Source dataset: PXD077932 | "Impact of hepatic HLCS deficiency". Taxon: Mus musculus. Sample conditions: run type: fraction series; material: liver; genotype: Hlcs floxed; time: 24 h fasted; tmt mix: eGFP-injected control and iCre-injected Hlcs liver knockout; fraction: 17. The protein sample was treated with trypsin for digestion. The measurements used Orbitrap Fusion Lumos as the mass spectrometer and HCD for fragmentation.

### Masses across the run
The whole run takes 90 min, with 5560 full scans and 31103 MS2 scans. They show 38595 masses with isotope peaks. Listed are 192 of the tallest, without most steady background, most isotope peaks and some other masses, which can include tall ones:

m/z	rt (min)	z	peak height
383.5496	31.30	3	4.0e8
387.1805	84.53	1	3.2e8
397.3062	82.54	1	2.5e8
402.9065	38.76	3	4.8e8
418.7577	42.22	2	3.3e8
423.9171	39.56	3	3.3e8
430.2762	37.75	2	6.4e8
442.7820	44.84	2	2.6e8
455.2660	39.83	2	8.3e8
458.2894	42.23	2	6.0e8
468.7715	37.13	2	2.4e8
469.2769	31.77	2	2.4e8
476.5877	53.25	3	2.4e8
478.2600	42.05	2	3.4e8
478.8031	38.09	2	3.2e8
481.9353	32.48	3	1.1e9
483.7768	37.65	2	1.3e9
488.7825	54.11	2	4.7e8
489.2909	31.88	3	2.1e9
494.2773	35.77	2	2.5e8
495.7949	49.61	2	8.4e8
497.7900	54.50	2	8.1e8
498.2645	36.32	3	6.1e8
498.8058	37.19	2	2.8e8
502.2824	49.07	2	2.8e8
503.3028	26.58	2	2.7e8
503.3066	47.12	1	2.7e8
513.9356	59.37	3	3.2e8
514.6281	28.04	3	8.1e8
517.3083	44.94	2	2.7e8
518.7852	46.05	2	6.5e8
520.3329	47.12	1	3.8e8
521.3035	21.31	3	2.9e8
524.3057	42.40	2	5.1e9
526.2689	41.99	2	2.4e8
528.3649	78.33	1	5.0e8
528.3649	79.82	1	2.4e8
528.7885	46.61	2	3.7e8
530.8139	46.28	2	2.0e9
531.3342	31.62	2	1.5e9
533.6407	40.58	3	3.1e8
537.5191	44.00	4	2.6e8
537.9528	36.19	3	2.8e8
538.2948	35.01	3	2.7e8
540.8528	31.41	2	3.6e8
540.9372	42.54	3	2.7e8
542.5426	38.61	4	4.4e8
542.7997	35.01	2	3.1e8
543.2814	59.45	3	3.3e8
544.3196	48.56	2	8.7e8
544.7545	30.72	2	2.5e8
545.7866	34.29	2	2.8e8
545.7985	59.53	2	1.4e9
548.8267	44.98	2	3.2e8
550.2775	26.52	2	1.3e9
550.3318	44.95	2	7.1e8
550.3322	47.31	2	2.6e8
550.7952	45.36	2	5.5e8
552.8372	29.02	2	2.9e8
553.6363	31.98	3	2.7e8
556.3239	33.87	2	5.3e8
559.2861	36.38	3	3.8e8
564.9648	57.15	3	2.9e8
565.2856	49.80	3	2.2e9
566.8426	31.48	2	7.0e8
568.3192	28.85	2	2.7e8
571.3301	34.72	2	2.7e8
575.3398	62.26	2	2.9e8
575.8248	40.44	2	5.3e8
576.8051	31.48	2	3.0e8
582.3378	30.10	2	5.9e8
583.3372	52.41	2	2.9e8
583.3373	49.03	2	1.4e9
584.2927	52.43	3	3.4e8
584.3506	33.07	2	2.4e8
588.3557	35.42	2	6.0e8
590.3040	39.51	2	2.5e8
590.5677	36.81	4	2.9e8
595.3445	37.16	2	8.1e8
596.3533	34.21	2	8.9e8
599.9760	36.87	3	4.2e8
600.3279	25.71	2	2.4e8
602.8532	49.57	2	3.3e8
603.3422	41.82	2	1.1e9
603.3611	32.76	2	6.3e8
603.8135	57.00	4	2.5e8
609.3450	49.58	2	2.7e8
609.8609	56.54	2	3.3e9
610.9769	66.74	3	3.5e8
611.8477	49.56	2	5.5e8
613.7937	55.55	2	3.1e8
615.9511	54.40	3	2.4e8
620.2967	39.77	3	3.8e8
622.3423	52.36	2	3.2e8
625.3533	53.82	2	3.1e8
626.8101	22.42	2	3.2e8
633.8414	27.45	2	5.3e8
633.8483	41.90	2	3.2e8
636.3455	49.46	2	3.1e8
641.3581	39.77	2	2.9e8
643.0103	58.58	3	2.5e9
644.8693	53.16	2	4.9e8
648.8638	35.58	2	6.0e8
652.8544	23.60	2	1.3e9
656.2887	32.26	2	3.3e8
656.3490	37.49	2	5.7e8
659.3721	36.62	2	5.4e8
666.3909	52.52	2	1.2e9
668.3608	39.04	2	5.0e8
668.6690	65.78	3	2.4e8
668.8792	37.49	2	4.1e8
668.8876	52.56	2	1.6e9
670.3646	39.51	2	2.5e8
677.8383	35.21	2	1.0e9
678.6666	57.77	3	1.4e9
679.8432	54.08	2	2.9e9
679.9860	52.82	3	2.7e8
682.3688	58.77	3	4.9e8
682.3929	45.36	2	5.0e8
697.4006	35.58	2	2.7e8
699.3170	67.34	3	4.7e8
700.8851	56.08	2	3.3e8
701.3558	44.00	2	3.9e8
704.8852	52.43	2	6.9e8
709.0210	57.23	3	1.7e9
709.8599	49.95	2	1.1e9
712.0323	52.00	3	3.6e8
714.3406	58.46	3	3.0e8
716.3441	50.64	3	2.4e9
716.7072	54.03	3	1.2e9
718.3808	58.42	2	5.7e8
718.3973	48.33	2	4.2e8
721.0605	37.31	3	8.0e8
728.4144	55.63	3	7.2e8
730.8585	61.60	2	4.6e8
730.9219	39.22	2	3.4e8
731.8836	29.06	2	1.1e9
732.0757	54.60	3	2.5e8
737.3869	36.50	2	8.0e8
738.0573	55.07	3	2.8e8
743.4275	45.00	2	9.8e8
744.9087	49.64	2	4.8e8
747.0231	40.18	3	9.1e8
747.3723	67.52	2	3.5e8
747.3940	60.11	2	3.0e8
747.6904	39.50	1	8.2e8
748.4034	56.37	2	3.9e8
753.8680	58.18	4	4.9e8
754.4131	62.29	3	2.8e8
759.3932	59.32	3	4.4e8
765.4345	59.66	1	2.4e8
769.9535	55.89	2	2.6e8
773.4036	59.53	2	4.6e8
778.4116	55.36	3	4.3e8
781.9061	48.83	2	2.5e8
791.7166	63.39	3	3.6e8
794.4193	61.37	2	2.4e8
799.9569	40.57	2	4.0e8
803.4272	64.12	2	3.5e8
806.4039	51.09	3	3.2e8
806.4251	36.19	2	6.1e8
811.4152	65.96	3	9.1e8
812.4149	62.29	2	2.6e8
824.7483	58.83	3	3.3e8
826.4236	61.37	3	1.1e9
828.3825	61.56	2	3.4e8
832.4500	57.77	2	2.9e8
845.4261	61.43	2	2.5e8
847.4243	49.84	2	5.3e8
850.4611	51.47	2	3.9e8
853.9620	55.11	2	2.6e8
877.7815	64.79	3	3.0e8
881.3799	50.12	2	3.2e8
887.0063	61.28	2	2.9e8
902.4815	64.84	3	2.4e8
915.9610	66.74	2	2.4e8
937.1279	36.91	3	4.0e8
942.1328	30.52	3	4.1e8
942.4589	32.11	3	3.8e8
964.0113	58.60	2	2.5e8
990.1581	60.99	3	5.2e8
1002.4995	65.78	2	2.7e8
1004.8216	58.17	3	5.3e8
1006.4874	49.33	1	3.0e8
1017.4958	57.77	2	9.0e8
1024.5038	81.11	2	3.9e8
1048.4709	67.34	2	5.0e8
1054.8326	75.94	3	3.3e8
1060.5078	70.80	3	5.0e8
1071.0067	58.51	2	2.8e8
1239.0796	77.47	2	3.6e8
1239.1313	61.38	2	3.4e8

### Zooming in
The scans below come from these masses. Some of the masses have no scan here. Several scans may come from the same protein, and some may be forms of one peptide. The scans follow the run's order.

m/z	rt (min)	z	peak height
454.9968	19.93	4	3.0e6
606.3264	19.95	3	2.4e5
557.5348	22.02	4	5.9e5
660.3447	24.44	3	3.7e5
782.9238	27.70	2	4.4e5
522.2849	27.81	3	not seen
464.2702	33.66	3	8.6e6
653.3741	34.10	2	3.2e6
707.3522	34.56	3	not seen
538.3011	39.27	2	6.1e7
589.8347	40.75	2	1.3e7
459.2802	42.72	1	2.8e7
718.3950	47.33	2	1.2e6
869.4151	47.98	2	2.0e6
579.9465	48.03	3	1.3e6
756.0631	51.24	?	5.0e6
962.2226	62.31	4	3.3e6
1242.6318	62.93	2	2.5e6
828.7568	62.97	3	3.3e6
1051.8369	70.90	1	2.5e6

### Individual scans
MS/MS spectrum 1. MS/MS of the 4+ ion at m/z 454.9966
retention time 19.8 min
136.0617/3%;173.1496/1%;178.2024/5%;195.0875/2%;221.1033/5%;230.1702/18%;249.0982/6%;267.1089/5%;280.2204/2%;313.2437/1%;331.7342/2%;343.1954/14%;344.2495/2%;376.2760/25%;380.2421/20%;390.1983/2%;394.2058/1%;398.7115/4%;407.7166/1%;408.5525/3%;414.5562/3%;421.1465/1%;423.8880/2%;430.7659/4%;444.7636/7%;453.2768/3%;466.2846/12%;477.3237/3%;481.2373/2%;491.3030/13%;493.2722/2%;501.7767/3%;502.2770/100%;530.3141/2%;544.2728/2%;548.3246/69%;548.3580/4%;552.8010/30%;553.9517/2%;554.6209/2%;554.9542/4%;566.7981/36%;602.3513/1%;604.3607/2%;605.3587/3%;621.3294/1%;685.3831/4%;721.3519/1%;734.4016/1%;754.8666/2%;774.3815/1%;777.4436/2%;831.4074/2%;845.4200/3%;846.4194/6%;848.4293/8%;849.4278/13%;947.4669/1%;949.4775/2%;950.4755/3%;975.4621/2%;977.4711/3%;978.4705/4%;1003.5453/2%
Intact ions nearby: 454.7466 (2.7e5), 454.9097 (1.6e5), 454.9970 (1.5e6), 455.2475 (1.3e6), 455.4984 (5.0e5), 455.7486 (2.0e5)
Match: (tmt)-K(tmt)GDEDEHGDK(tmt) (99%)
From: Probable ATP-dependent RNA helicase DDX23 (Ddx23, D3Z0M9)
Assignments: int. HG 195.0875, tag ion 230.1702, int. EH-H2O 249.0982, int. EH 267.1089, y4++ 343.1954, y1 376.2760, b3++ 380.2421, y5-H2O++ 398.7115, y5++ 407.7166, b7+++ 423.8880, b4++ 444.7636, b9+++ 481.2373, y2 491.3030, b5-H2O++ 493.2722, b5++ 502.2770, y3-H2O 530.3141, y3 548.3246, b6++ 566.7981, y4 685.3831, b9++ 721.3519, b5 1003.5453

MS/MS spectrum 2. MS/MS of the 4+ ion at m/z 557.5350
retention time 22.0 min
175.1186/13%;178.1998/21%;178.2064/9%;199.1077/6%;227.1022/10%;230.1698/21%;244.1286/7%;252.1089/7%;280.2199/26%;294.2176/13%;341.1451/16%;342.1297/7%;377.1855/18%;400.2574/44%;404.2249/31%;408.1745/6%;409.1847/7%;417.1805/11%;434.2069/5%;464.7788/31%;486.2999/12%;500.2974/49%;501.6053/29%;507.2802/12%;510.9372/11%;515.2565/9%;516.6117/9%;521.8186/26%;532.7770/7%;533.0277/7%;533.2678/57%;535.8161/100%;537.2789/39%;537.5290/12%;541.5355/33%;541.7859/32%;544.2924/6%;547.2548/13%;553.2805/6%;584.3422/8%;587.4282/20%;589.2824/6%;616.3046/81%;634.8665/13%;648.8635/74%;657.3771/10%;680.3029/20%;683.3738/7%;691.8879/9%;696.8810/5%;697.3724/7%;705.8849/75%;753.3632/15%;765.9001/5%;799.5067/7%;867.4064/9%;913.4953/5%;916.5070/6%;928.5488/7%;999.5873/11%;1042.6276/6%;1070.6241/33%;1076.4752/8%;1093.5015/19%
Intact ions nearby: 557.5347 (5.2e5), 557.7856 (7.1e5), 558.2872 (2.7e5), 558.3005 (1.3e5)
Match: (tmt)-K(tmt)PDEAAPENHM(ox)EGTAR (99%)
From: Zinc fingers and homeoboxes protein 2 (Zhx2, Q8C0C0)
Assignments: y1 175.1186, int. PE-CO 199.1077, int. PE 227.1022, tag ion 230.1698, int. NH 252.1089, b1++ 294.2176, int. PEN 341.1451, int. PDE 342.1297, y7-CH4SO++ 377.1855, b3++ 400.2574, y4 404.2249, y7++ 409.1847, b4++ 464.7788, b5++ 500.2974, y5-H2O 515.2565, b10+++ 516.6117, y5 533.2678, b6++ 535.8161, parent-CH4SO++++ 541.5355, parent-CH4SO++++ M+1 541.7859, parent-NH3++++ 553.2805, b7++ 584.3422, b1 587.4282, y6-CH4SO 616.3046, b8++ 648.8635, y6 680.3029, b9-H2O++ 696.8810, b9-NH3++ 697.3724, b9++ 705.8849, y7-CH4SO 753.3632, b10-NH3++ 765.9001, b3 799.5067, y8-CH4SO 867.4064, b4 928.5488, b5 999.5873, a6 1042.6276, b6 1070.6241, y10-CH4SO 1093.5015

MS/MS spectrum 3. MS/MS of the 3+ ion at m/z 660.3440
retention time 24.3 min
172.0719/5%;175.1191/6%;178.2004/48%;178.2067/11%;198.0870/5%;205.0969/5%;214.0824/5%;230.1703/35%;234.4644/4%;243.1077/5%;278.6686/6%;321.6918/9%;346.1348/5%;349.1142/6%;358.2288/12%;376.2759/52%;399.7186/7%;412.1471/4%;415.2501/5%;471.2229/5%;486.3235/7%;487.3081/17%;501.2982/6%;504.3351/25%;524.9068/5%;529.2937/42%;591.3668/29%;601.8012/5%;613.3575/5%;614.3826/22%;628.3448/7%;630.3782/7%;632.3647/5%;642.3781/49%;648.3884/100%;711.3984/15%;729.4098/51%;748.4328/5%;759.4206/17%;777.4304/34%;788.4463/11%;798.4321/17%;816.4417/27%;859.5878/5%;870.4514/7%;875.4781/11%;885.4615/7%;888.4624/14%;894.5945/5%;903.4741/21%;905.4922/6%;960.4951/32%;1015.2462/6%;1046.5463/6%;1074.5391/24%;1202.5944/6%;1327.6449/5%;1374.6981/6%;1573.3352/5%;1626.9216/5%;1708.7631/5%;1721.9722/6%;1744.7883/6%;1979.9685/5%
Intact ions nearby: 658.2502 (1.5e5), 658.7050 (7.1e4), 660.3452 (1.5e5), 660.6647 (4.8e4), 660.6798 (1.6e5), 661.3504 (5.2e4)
Match: (tmt)-QGNLSSSGNQEGSQK(tmt) (99%)
From: Filaggrin-2 (FLG2, Q5D862, Homo sapiens), a common contaminant
Assignments: int. GN 172.0719, tag ion 230.1703, int. NQ 243.1077, int. SSGN 346.1348, b1 358.2288, y1 376.2759, b2 415.2501, y2-H2O 486.3235, y2-NH3 487.3081, a3 501.2982, y2 504.3351, b3 529.2937, y3 591.3668, a4 614.3826, y4-H2O 630.3782, b4 642.3781, y4 648.3884, b5-H2O 711.3984, b5 729.4098, y5-H2O 759.4206, y5 777.4304, a6 788.4463, b6-H2O 798.4321, b6 816.4417, a7 875.4781, b7-H2O 885.4615, y6-NH3 888.4624, b7 903.4741, y6 905.4922, b8 960.4951, a9 1046.5463, b9 1074.5391, b10 1202.5944

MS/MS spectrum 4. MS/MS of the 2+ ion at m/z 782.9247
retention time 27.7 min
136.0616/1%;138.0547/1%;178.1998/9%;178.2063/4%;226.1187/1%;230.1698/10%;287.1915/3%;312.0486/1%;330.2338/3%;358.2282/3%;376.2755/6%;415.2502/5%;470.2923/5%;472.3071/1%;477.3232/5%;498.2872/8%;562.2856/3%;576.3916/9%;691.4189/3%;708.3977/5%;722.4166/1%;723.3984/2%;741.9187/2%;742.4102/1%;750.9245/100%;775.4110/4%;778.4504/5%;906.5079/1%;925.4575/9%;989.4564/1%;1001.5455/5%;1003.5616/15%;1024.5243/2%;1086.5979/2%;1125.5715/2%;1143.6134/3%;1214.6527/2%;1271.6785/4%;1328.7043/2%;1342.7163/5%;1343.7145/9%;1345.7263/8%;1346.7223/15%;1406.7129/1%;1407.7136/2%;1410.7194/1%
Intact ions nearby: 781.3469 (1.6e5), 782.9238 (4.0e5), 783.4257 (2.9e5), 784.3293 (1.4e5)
Match: (tmt)-GAGM(ox)PQSDVTK(tmt) (99%)
From: Zinc fingers and homeoboxes protein 2 (Zhx2, Q8C0C0)
Assignments: tag ion 230.1698, b1 287.1915, a2 330.2338, b2 358.2282, y1 376.2755, b3 415.2502, y2 477.3232, b4-CH4SO 498.2872, b4 562.2856, y3 576.3916, y4 691.4189, b6-CH4SO 723.3984, parent-CH4SO++ 750.9245, y5 778.4504, y6 906.5079, b8-CH4SO 925.4575, b8 989.4564, y7 1003.5616, b9-CH4SO 1024.5243, y8-CH4SO 1086.5979, b10-CH4SO 1125.5715, y9-CH4SO 1143.6134, y10-CH4SO 1214.6527

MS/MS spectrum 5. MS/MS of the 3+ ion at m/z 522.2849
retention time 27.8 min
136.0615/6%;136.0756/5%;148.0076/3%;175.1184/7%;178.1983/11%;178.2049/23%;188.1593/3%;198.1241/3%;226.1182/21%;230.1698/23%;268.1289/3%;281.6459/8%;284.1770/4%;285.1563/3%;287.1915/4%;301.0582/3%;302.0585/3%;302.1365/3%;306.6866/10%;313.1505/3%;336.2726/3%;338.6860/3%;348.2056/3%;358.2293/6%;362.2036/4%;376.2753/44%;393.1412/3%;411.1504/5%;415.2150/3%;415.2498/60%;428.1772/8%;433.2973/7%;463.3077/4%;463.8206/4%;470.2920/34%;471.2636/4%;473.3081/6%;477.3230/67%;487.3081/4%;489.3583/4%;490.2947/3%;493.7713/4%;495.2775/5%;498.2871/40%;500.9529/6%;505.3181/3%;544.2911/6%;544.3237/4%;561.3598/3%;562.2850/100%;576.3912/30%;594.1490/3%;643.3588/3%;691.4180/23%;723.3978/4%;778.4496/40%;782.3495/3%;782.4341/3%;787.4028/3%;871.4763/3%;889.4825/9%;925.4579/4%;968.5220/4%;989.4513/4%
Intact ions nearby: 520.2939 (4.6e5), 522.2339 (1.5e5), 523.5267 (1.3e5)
The same neutral mass as scan 4, in a different charge state and at about the same time. Recurring here: that scan's b3, b4, b8, y1, y2, y3, y4 and y5.
Match: (tmt)-GAGM(ox)PQSDVTK(tmt) (99%)
From: Zinc fingers and homeoboxes protein 2 (Zhx2, Q8C0C0)
Assignments: int. PQ-CO 198.1241, int. PQ 226.1182, tag ion 230.1698, b1 287.1915, int. SDV 302.1365, int. PQS 313.1505, b2 358.2293, y1 376.2753, b3 415.2498, int. PQSD 428.1772, y2 477.3230, y7-NH3++ 493.7713, b4-CH4SO 498.2871, parent-CH4SO+++ 500.9529, b4 562.2850, y3 576.3912, y4 691.4180, b6-CH4SO 723.3978, y5 778.4496, b6 787.4028, y6-NH3 889.4825, b8-CH4SO 925.4579, b8 989.4513

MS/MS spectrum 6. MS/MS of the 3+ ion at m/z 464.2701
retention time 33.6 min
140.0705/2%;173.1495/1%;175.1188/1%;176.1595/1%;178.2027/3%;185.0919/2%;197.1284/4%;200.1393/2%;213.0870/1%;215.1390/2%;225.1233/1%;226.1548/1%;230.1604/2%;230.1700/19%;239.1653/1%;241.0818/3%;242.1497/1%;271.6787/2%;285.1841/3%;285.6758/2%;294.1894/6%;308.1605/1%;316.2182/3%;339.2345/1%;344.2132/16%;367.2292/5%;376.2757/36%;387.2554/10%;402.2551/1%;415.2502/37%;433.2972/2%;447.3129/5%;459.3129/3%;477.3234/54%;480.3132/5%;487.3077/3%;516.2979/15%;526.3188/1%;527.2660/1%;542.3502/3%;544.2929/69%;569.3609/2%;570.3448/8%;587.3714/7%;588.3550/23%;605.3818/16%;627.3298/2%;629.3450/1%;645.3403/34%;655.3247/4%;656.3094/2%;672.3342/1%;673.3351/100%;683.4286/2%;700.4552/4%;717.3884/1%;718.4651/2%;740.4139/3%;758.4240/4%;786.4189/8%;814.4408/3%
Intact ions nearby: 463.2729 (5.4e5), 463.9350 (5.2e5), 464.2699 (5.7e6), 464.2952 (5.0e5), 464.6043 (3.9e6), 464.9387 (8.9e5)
Match: (tmt)-NAEELQTK(tmt) (99%)
From: Apolipoprotein A-IV (Apoa4, P06728)
Assignments: y2-H2O++ 230.1604, tag ion 230.1700, y2++ 239.1653, int. LQ 242.1497, y3-H2O++ 294.1894, a1 316.2182, b1 344.2132, y1 376.2757, a2 387.2554, b2 415.2502, y2-H2O 459.3129, y2 477.3234, a3 516.2979, b3-NH3 527.2660, b3 544.2929, y3-H2O 587.3714, y3-NH3 588.3550, y3 605.3818, a4 645.3403, b4-H2O 655.3247, b4-NH3 656.3094, b4 673.3351, y4-H2O 700.4552, y4 718.4651, a5 758.4240, b5 786.4189

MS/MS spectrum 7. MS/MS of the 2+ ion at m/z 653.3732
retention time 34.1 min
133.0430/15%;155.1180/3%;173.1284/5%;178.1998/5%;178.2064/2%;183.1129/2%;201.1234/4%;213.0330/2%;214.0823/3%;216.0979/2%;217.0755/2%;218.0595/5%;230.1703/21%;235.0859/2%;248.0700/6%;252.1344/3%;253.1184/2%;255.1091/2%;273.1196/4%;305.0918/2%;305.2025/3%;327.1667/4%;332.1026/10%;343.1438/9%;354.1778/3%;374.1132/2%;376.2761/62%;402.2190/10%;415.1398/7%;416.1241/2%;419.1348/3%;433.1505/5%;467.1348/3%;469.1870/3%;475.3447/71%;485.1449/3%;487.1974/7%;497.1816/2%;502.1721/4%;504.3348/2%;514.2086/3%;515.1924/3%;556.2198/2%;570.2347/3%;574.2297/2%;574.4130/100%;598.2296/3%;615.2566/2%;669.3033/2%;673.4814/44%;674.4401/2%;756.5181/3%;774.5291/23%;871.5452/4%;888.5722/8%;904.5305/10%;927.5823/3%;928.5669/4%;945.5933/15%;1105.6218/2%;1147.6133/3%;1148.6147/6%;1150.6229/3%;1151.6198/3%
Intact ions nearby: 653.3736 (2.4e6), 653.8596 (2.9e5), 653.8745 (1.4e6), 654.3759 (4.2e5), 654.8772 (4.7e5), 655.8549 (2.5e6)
Match: (tmt)-GN(deam)TEGLQK(tmt) (95%)
From: Apolipoprotein A-IV (Apoa4, P06728)
Assignments: tag ion 230.1703, y1 376.2761, b2 402.2190, y2 504.3348, y4 674.4401, y6 904.5305

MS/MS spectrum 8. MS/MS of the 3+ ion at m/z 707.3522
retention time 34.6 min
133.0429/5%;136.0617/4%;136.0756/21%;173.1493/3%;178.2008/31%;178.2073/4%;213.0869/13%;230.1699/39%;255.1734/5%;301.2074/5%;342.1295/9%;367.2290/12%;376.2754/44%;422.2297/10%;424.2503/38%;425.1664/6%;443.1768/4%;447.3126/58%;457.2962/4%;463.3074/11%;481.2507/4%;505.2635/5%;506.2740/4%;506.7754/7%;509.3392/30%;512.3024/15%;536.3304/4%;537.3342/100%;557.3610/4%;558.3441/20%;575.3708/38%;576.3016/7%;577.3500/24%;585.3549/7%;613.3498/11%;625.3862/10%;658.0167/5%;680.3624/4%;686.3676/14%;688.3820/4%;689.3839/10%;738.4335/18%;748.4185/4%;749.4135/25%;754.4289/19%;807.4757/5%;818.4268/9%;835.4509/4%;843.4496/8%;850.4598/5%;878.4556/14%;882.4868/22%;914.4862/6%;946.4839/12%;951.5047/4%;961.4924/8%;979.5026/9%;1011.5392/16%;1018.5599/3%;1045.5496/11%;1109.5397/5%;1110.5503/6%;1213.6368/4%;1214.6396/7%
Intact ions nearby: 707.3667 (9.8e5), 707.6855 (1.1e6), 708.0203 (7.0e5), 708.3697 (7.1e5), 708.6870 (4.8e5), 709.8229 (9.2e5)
Match: (tmt)-HGHSGYGQSTQTGSRSSR via the M+1 peak (35%) / something unlisted (65%)
From: Filaggrin-2 (FLG2, Q5D862, Homo sapiens), a common contaminant, if the peptide is right
Assignments: immonium Y 136.0756, tag ion 230.1699, b1 367.2290, b2 424.2503, y9-H2O++ 481.2507, y8 878.4556, y9-H2O 961.4924, y9 979.5026

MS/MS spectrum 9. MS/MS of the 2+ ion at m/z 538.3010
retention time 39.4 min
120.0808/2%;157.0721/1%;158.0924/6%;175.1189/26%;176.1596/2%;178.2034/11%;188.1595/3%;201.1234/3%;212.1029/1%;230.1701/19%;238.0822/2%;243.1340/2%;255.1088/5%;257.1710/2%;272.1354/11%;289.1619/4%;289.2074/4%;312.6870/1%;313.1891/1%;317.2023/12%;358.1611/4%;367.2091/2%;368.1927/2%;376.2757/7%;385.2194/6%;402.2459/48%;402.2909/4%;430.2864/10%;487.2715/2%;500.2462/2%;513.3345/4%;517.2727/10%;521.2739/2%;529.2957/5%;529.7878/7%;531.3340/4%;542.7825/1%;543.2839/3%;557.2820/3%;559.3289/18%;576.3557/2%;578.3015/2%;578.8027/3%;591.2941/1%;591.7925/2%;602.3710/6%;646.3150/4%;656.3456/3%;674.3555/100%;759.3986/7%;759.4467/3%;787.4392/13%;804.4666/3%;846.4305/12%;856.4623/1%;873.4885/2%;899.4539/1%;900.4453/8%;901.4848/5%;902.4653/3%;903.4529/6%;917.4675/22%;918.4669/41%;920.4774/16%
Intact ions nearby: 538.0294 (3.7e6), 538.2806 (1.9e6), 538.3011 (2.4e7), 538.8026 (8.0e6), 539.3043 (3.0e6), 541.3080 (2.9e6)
Match: (tmt)-SLEDLNR (99%)
From: Apolipoprotein A-IV (Apoa4, P06728)
Assignments: y1-NH3 158.0924, y1 175.1189, tag ion 230.1701, int. LE 243.1340, y2-NH3 272.1354, y2 289.1619, a1 289.2074, b1 317.2023, int. LED 358.1611, y3-NH3 385.2194, y3 402.2459, a2 402.2909, b2 430.2864, y4-NH3 500.2462, y4 517.2727, parent-H2O++ 529.2957, parent-NH3++ 529.7878, a3 531.3340, b3 559.3289, y5 646.3150, b4-H2O 656.3456, b4 674.3555, y6 759.3986, a5 759.4467, b5 787.4392, a6 873.4885, b6 901.4848

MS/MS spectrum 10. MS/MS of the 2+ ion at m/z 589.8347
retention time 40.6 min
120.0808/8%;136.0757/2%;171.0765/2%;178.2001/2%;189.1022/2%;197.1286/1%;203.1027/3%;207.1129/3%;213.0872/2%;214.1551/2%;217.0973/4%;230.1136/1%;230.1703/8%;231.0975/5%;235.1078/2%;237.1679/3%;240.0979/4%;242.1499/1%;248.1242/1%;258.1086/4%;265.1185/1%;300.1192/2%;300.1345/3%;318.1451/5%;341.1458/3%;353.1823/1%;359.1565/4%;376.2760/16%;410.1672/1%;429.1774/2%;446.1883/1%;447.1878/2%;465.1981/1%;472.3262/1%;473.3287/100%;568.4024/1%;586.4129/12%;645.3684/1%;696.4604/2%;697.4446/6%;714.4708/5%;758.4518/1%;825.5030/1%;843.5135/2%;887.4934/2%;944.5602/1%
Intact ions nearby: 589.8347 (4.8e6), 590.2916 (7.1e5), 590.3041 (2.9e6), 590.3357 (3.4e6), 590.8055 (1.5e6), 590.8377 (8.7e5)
Match: FSTEQLPK(tmt) (99%)
From: Transcription factor A, mitochondrial (Tfam, P40630)
Assignments: immonium F 120.0808, int. TE-CO 203.1027, a2 207.1129, int. TE-H2O 213.0872, int. QL-CO 214.1551, b2-H2O 217.0973, int. EQ-CO 230.1136, tag ion 230.1703, int. TE 231.0975, b2 235.1078, int. EQ-H2O 240.0979, int. QL 242.1499, int. EQ 258.1086, b3-H2O 318.1451, int. TEQ-H2O 341.1458, int. TEQ 359.1565, y1 376.2760, int. STEQ 446.1883, b4-H2O 447.1878, b4 465.1981, y2 473.3287, y3-H2O 568.4024, y3 586.4129, y4-H2O 696.4604, y4-NH3 697.4446, y4 714.4708, y5-H2O 825.5030, y5 843.5135, y6 944.5602

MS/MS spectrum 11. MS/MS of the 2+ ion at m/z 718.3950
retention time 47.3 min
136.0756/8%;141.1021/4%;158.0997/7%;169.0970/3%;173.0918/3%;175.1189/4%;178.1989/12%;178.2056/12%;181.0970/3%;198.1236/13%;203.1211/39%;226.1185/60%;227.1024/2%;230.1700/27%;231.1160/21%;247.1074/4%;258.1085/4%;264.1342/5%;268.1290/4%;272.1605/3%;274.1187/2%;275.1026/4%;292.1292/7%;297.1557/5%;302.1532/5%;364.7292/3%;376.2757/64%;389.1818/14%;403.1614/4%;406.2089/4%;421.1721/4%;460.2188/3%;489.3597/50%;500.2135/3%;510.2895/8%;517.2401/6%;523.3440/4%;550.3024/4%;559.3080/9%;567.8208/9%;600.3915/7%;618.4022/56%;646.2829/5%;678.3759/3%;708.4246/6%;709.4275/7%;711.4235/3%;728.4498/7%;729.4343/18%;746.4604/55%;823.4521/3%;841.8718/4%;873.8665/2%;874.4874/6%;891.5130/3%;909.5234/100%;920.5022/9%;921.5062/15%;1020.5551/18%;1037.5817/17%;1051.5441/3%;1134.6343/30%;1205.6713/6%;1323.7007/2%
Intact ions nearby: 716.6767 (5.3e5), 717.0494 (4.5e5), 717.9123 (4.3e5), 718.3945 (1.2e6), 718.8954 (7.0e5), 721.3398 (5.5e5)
Match: MVAPQYQELK(tmt) (99%)
From: Pirin (Pir, Q9D711)
Assignments: immonium Y 136.0756, int. AP-CO 141.1021, int. AP 169.0970, int. PQ-CO 198.1236, a2 203.1211, int. PQ 226.1185, tag ion 230.1700, b2 231.1160, int. QE 258.1085, int. QY-CO 264.1342, int. QY 292.1292, int. APQ 297.1557, b3 302.1532, y1 376.2757, int. PQY 389.1818, int. YQE-H2O 403.1614, int. YQE 421.1721, int. APQY 460.2188, y2 489.3597, y6-H2O++ 510.2895, int. PQYQ 517.2401, y7-NH3++ 559.3080, y7++ 567.8208, y3-H2O 600.3915, y3 618.4022, int. PQYQE 646.2829, y4-H2O 728.4498, y4-NH3 729.4343, y4 746.4604, y5-H2O 891.5130, y5 909.5234, y6-NH3 1020.5551, y6 1037.5817, y7 1134.6343, y8 1205.6713

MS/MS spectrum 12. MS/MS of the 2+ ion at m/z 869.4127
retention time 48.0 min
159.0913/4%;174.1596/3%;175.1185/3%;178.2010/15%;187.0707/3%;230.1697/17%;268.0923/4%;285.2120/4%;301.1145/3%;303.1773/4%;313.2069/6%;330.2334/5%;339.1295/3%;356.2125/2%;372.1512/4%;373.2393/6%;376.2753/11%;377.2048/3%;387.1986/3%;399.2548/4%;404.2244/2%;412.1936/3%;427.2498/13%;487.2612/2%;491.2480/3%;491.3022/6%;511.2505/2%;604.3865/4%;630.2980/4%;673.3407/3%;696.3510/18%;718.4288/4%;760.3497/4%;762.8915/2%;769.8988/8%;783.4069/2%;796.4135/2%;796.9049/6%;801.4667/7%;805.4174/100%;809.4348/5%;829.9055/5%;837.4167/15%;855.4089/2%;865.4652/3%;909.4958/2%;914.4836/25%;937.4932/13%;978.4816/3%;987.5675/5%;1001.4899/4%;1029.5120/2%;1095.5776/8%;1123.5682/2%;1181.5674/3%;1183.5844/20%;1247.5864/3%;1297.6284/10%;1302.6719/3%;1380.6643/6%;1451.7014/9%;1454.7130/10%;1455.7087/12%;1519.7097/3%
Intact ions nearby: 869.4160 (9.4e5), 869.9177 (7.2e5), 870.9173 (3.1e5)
Match: (tmt)-M(ox)NPGDLQWM(ox)TAGR (90%)
From: Pirin (Pir, Q9D711)
Assignments: immonium W 159.0913, y1 175.1185, tag ion 230.1697, y3 303.1773, b1 377.2048, y4-NH3 387.1986, y4 404.2244, b2-CH4SO 427.2498, y5-CH4SO 487.2612, b2 491.2480, y6-CH4SO 673.3407, b5-CH4SO 696.3510, b5 760.3497, b6-CH4SO 809.4348, parent-CH4SO++ 837.4167, y8-CH4SO 914.4836, b7-CH4SO 937.4932, y8 978.4816, b7 1001.4899, y9-CH4SO 1029.5120, b8-CH4SO 1123.5682, y11-CH4SO 1183.5844, y11 1247.5864, y12-CH4SO 1297.6284

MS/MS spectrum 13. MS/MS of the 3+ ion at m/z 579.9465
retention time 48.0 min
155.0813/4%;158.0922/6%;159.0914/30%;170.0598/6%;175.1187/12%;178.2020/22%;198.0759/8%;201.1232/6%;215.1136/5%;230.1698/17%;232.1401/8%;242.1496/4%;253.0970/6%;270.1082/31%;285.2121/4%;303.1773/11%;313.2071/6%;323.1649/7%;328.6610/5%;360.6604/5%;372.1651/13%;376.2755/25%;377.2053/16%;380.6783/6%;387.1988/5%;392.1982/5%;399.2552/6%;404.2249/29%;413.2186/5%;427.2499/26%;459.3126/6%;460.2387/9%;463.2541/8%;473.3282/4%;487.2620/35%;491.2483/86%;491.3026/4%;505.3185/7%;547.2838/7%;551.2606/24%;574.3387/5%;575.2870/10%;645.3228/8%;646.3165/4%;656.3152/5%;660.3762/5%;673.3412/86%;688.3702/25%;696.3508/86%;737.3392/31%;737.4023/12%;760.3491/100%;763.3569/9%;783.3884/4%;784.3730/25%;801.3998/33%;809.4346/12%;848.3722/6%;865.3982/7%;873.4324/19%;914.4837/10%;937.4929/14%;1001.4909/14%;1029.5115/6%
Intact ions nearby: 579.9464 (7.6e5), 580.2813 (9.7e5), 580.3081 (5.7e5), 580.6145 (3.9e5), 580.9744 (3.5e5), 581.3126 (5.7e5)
The same neutral mass as scan 12, in a different charge state and at about the same time. Recurring here: scan 12's b1, b2, b5, b7, y1, y3 and y4.
Match: (tmt)-M(ox)NPGDLQWM(ox)TAGR (99%)
From: Pirin (Pir, Q9D711)
Assignments: int. PG 155.0813, y1-NH3 158.0922, immonium W 159.0914, y1 175.1187, y2-NH3 215.1136, tag ion 230.1698, y2 232.1401, int. LQ 242.1496, int. PGD 270.1082, y3 303.1773, y6-NH3++ 360.6604, b1 377.2053, y4-NH3 387.1988, y4 404.2249, b2-CH4SO 427.2499, a2 463.2541, y5-CH4SO 487.2620, b2 491.2483, y5 551.2606, b4 645.3228, y6-CH4SO 673.3412, b5-CH4SO 696.3508, y6 737.3392, b5 760.3491, y7-CH4SO 801.3998, b6-CH4SO 809.4346, y7-NH3 848.3722, y7 865.3982, b6 873.4324, y8-CH4SO 914.4837, b7-CH4SO 937.4929, b7 1001.4909, y9-CH4SO 1029.5115

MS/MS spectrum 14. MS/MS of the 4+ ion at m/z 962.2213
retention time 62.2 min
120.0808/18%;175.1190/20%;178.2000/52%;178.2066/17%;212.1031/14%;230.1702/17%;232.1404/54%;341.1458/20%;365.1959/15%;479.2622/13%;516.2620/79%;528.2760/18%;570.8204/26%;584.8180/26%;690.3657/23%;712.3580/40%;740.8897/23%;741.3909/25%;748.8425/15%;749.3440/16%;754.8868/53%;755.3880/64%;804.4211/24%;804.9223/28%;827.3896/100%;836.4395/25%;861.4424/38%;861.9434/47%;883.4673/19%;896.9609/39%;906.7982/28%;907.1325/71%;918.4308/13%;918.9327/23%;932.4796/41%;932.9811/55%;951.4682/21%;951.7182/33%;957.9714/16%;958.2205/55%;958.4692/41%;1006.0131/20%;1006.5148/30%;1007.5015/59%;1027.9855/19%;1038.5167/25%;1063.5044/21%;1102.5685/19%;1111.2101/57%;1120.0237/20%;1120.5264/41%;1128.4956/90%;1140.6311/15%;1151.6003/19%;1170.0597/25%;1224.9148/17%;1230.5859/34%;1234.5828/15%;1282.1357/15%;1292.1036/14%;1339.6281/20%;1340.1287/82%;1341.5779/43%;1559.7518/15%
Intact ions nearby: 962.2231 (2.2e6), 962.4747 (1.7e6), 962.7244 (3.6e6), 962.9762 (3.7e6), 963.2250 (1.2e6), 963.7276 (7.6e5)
Match: (tmt)-GNDGRPTQLPNEVNAAFPLERPDWDYTTTEGR (99%)
From: Gag-Pol polyprotein (gag-pro-pol, G4V4Z1)
Assignments: immonium F 120.0808, y1 175.1190, int. PN 212.1031, tag ion 230.1702, y2 232.1404, int. PNE 341.1458, b5++ 365.1959, b3 516.2620, b8++ 528.2760, b9++ 584.8180, b11++ 690.3657, b5-NH3 712.3580, y12++ 748.8425, y12++ M+1 749.3440, b12++ 754.8868, b12++ M+1 755.3880, b13++ 804.4211, b13++ M+1 804.9223, y7 827.3896, b14++ 861.4424, b14++ M+1 861.9434, b15++ 896.9609, b23+++ 906.7982, b23+++ M+1 907.1325, y15++ 918.4308, y15++ M+1 918.9327, b16++ 932.4796, b16++ M+1 932.9811, parent-NH3++++ 957.9714, parent-NH3++++ M+1 958.2205, parent-NH3++++ M+2 958.4692, b17++ 1006.0131, b17++ M+1 1006.5148, b8-NH3 1038.5167, b19-NH3++ 1102.5685, y19++ 1120.0237, y19++ M+1 1120.5264, y9 1128.4956, b9-NH3 1151.6003, y23++ 1339.6281

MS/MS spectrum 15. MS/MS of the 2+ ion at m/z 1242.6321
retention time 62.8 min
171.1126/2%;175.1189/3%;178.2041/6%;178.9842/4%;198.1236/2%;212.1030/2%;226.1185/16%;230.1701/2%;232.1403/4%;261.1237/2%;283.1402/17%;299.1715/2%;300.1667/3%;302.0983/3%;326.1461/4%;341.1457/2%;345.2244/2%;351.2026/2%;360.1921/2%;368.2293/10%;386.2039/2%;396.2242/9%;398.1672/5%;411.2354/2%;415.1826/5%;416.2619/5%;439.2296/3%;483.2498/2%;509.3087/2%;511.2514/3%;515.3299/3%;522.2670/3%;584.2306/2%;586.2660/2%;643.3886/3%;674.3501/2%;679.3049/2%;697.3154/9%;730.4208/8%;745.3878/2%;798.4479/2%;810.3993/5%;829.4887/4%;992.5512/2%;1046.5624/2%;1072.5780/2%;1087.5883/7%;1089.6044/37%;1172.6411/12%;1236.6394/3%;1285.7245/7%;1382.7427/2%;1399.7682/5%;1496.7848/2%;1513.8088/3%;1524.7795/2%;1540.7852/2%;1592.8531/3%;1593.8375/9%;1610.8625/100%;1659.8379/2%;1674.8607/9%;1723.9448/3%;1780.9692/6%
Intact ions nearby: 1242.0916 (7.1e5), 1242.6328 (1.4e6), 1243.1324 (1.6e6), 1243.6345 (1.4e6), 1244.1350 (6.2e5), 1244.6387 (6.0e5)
Match: IGEDPQGIPNNLM(ox)PYVSQVAIGR (99%)
From: UDP-glucose 4-epimerase (Gale, Q8R059)
Assignments: b2 171.1126, y1 175.1189, y2 232.1403, int. PQG 283.1402, int. QGI 299.1715, int. GED 302.0983, int. PNN 326.1461, int. DPQ 341.1457, y3 345.2244, int. PYV 360.1921, int. SQVA 386.2039, int. PQGI 396.2242, int. DPQG 398.1672, b4 415.1826, y4 416.2619, int. IPNN 439.2296, y5 515.3299, int. PNNLM(ox) 586.2660, y6 643.3886, int. PYVSQV 674.3501, b7-H2O 679.3049, b7 697.3154, y7 730.4208, b8 810.3993, y8 829.4887, y9 992.5512, y10-NH3 1072.5780, y10 1089.6044, y11-CH4SO 1172.6411, y11 1236.6394, y12-CH4SO 1285.7245, y13-CH4SO 1399.7682, y14-CH4SO 1513.8088, y15-CH4SO 1610.8625, y15 1674.8607, y16-CH4SO 1723.9448, y17-CH4SO 1780.9692

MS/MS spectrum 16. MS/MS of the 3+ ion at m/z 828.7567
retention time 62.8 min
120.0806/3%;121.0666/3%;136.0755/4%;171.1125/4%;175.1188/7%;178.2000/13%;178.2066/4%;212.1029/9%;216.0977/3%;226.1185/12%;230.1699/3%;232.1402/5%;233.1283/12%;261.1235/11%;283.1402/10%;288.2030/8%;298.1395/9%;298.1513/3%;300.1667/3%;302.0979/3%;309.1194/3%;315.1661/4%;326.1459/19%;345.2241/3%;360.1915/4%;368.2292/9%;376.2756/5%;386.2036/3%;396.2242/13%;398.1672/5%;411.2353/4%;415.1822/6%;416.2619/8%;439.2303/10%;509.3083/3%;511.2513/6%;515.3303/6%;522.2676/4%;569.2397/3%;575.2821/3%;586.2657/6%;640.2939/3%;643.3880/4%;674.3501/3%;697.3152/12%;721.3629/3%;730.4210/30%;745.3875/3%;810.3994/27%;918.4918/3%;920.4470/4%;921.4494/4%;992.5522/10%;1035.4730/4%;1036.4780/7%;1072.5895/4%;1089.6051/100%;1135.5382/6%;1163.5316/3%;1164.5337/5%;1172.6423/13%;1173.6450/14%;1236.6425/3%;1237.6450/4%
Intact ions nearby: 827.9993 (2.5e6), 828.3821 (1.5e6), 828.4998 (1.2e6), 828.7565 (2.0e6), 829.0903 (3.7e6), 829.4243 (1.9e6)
Same neutral mass as scan 15, in a different charge state and at about the same time. Shared peaks include scan 15's y3, y4, y5, y6, y7, y9, y10 and y11.
Match: IGEDPQGIPNNLM(ox)PYVSQVAIGR (99%)
From: UDP-glucose 4-epimerase (Gale, Q8R059)
Assignments: immonium Y 136.0755, b2 171.1125, y1 175.1188, int. PN 212.1029, int. SQ 216.0977, int. PQ 226.1185, y2 232.1402, int. PY-CO 233.1283, int. PY 261.1235, int. PQG 283.1402, int. GED 302.0979, int. VSQ 315.1661, int. PNN 326.1459, y3 345.2241, int. PYV 360.1915, int. SQVA 386.2036, int. PQGI 396.2242, int. DPQG 398.1672, b4 415.1822, y4 416.2619, int. IPNN 439.2303, y5 515.3303, int. PYVSQ 575.2821, int. PNNLM(ox) 586.2657, b6 640.2939, y6 643.3880, int. PYVSQV 674.3501, b7 697.3152, y7 730.4210, b8 810.3994, y9 992.5522, y10 1089.6051, b11 1135.5382, y11-CH4SO 1172.6423, y11-CH4SO M+1 1173.6450, y11 1236.6425, y11 M+1 1237.6450

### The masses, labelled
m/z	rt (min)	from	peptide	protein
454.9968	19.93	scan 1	(tmt)-K(tmt)GDEDEHGDK(tmt)	Ddx23
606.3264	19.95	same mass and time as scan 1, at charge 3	(tmt)-K(tmt)GDEDEHGDK(tmt)	Ddx23
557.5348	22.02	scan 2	(tmt)-K(tmt)PDEAAPENHM(ox)EGTAR	Zhx2
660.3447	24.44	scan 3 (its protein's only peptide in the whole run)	(tmt)-QGNLSSSGNQEGSQK(tmt)	FLG2 of Homo sapiens, a contaminant (rests on one peptide)
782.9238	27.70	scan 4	(tmt)-GAGM(ox)PQSDVTK(tmt)	Zhx2
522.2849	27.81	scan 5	(tmt)-GAGM(ox)PQSDVTK(tmt)	Zhx2
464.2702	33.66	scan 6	(tmt)-NAEELQTK(tmt)	Apoa4
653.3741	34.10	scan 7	(tmt)-GN(deam)TEGLQK(tmt)	Apoa4
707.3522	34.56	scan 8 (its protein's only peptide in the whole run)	(tmt)-HGHSGYGQSTQTGSRSSR via the M+1 peak (only a guess)	FLG2 of Homo sapiens, a contaminant, if the peptide is right (rests on one peptide)
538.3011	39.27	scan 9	(tmt)-SLEDLNR	Apoa4
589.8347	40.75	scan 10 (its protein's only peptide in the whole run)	FSTEQLPK(tmt)	Tfam (rests on one peptide)
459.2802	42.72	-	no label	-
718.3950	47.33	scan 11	MVAPQYQELK(tmt)	Pir
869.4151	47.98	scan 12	(tmt)-M(ox)NPGDLQWM(ox)TAGR	Pir
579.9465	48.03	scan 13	(tmt)-M(ox)NPGDLQWM(ox)TAGR	Pir
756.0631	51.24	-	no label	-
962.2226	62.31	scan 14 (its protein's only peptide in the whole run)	(tmt)-GNDGRPTQLPNEVNAAFPLERPDWDYTTTEGR	gag-pro-pol (rests on one peptide)
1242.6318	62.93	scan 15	IGEDPQGIPNNLM(ox)PYVSQVAIGR	Gale
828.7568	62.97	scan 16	IGEDPQGIPNNLM(ox)PYVSQVAIGR	Gale
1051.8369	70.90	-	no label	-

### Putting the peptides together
- Scans 2, 4 and 5: 2 peptides of Zinc fingers and homeoboxes protein 2 (Zhx2, Q8C0C0). These scans cover residues 34-44 and 202-217 of its 836 residues.
- Scans 6, 7 and 9: 3 peptides of Apolipoprotein A-IV (Apoa4, P06728). These scans cover residues 248-255 and 280-294 of its 395 residues.
- Scans 11, 12 and 13: 2 peptides of Pirin (Pir, Q9D711). These scans cover residues 85-97 and 126-135 of its 290 residues.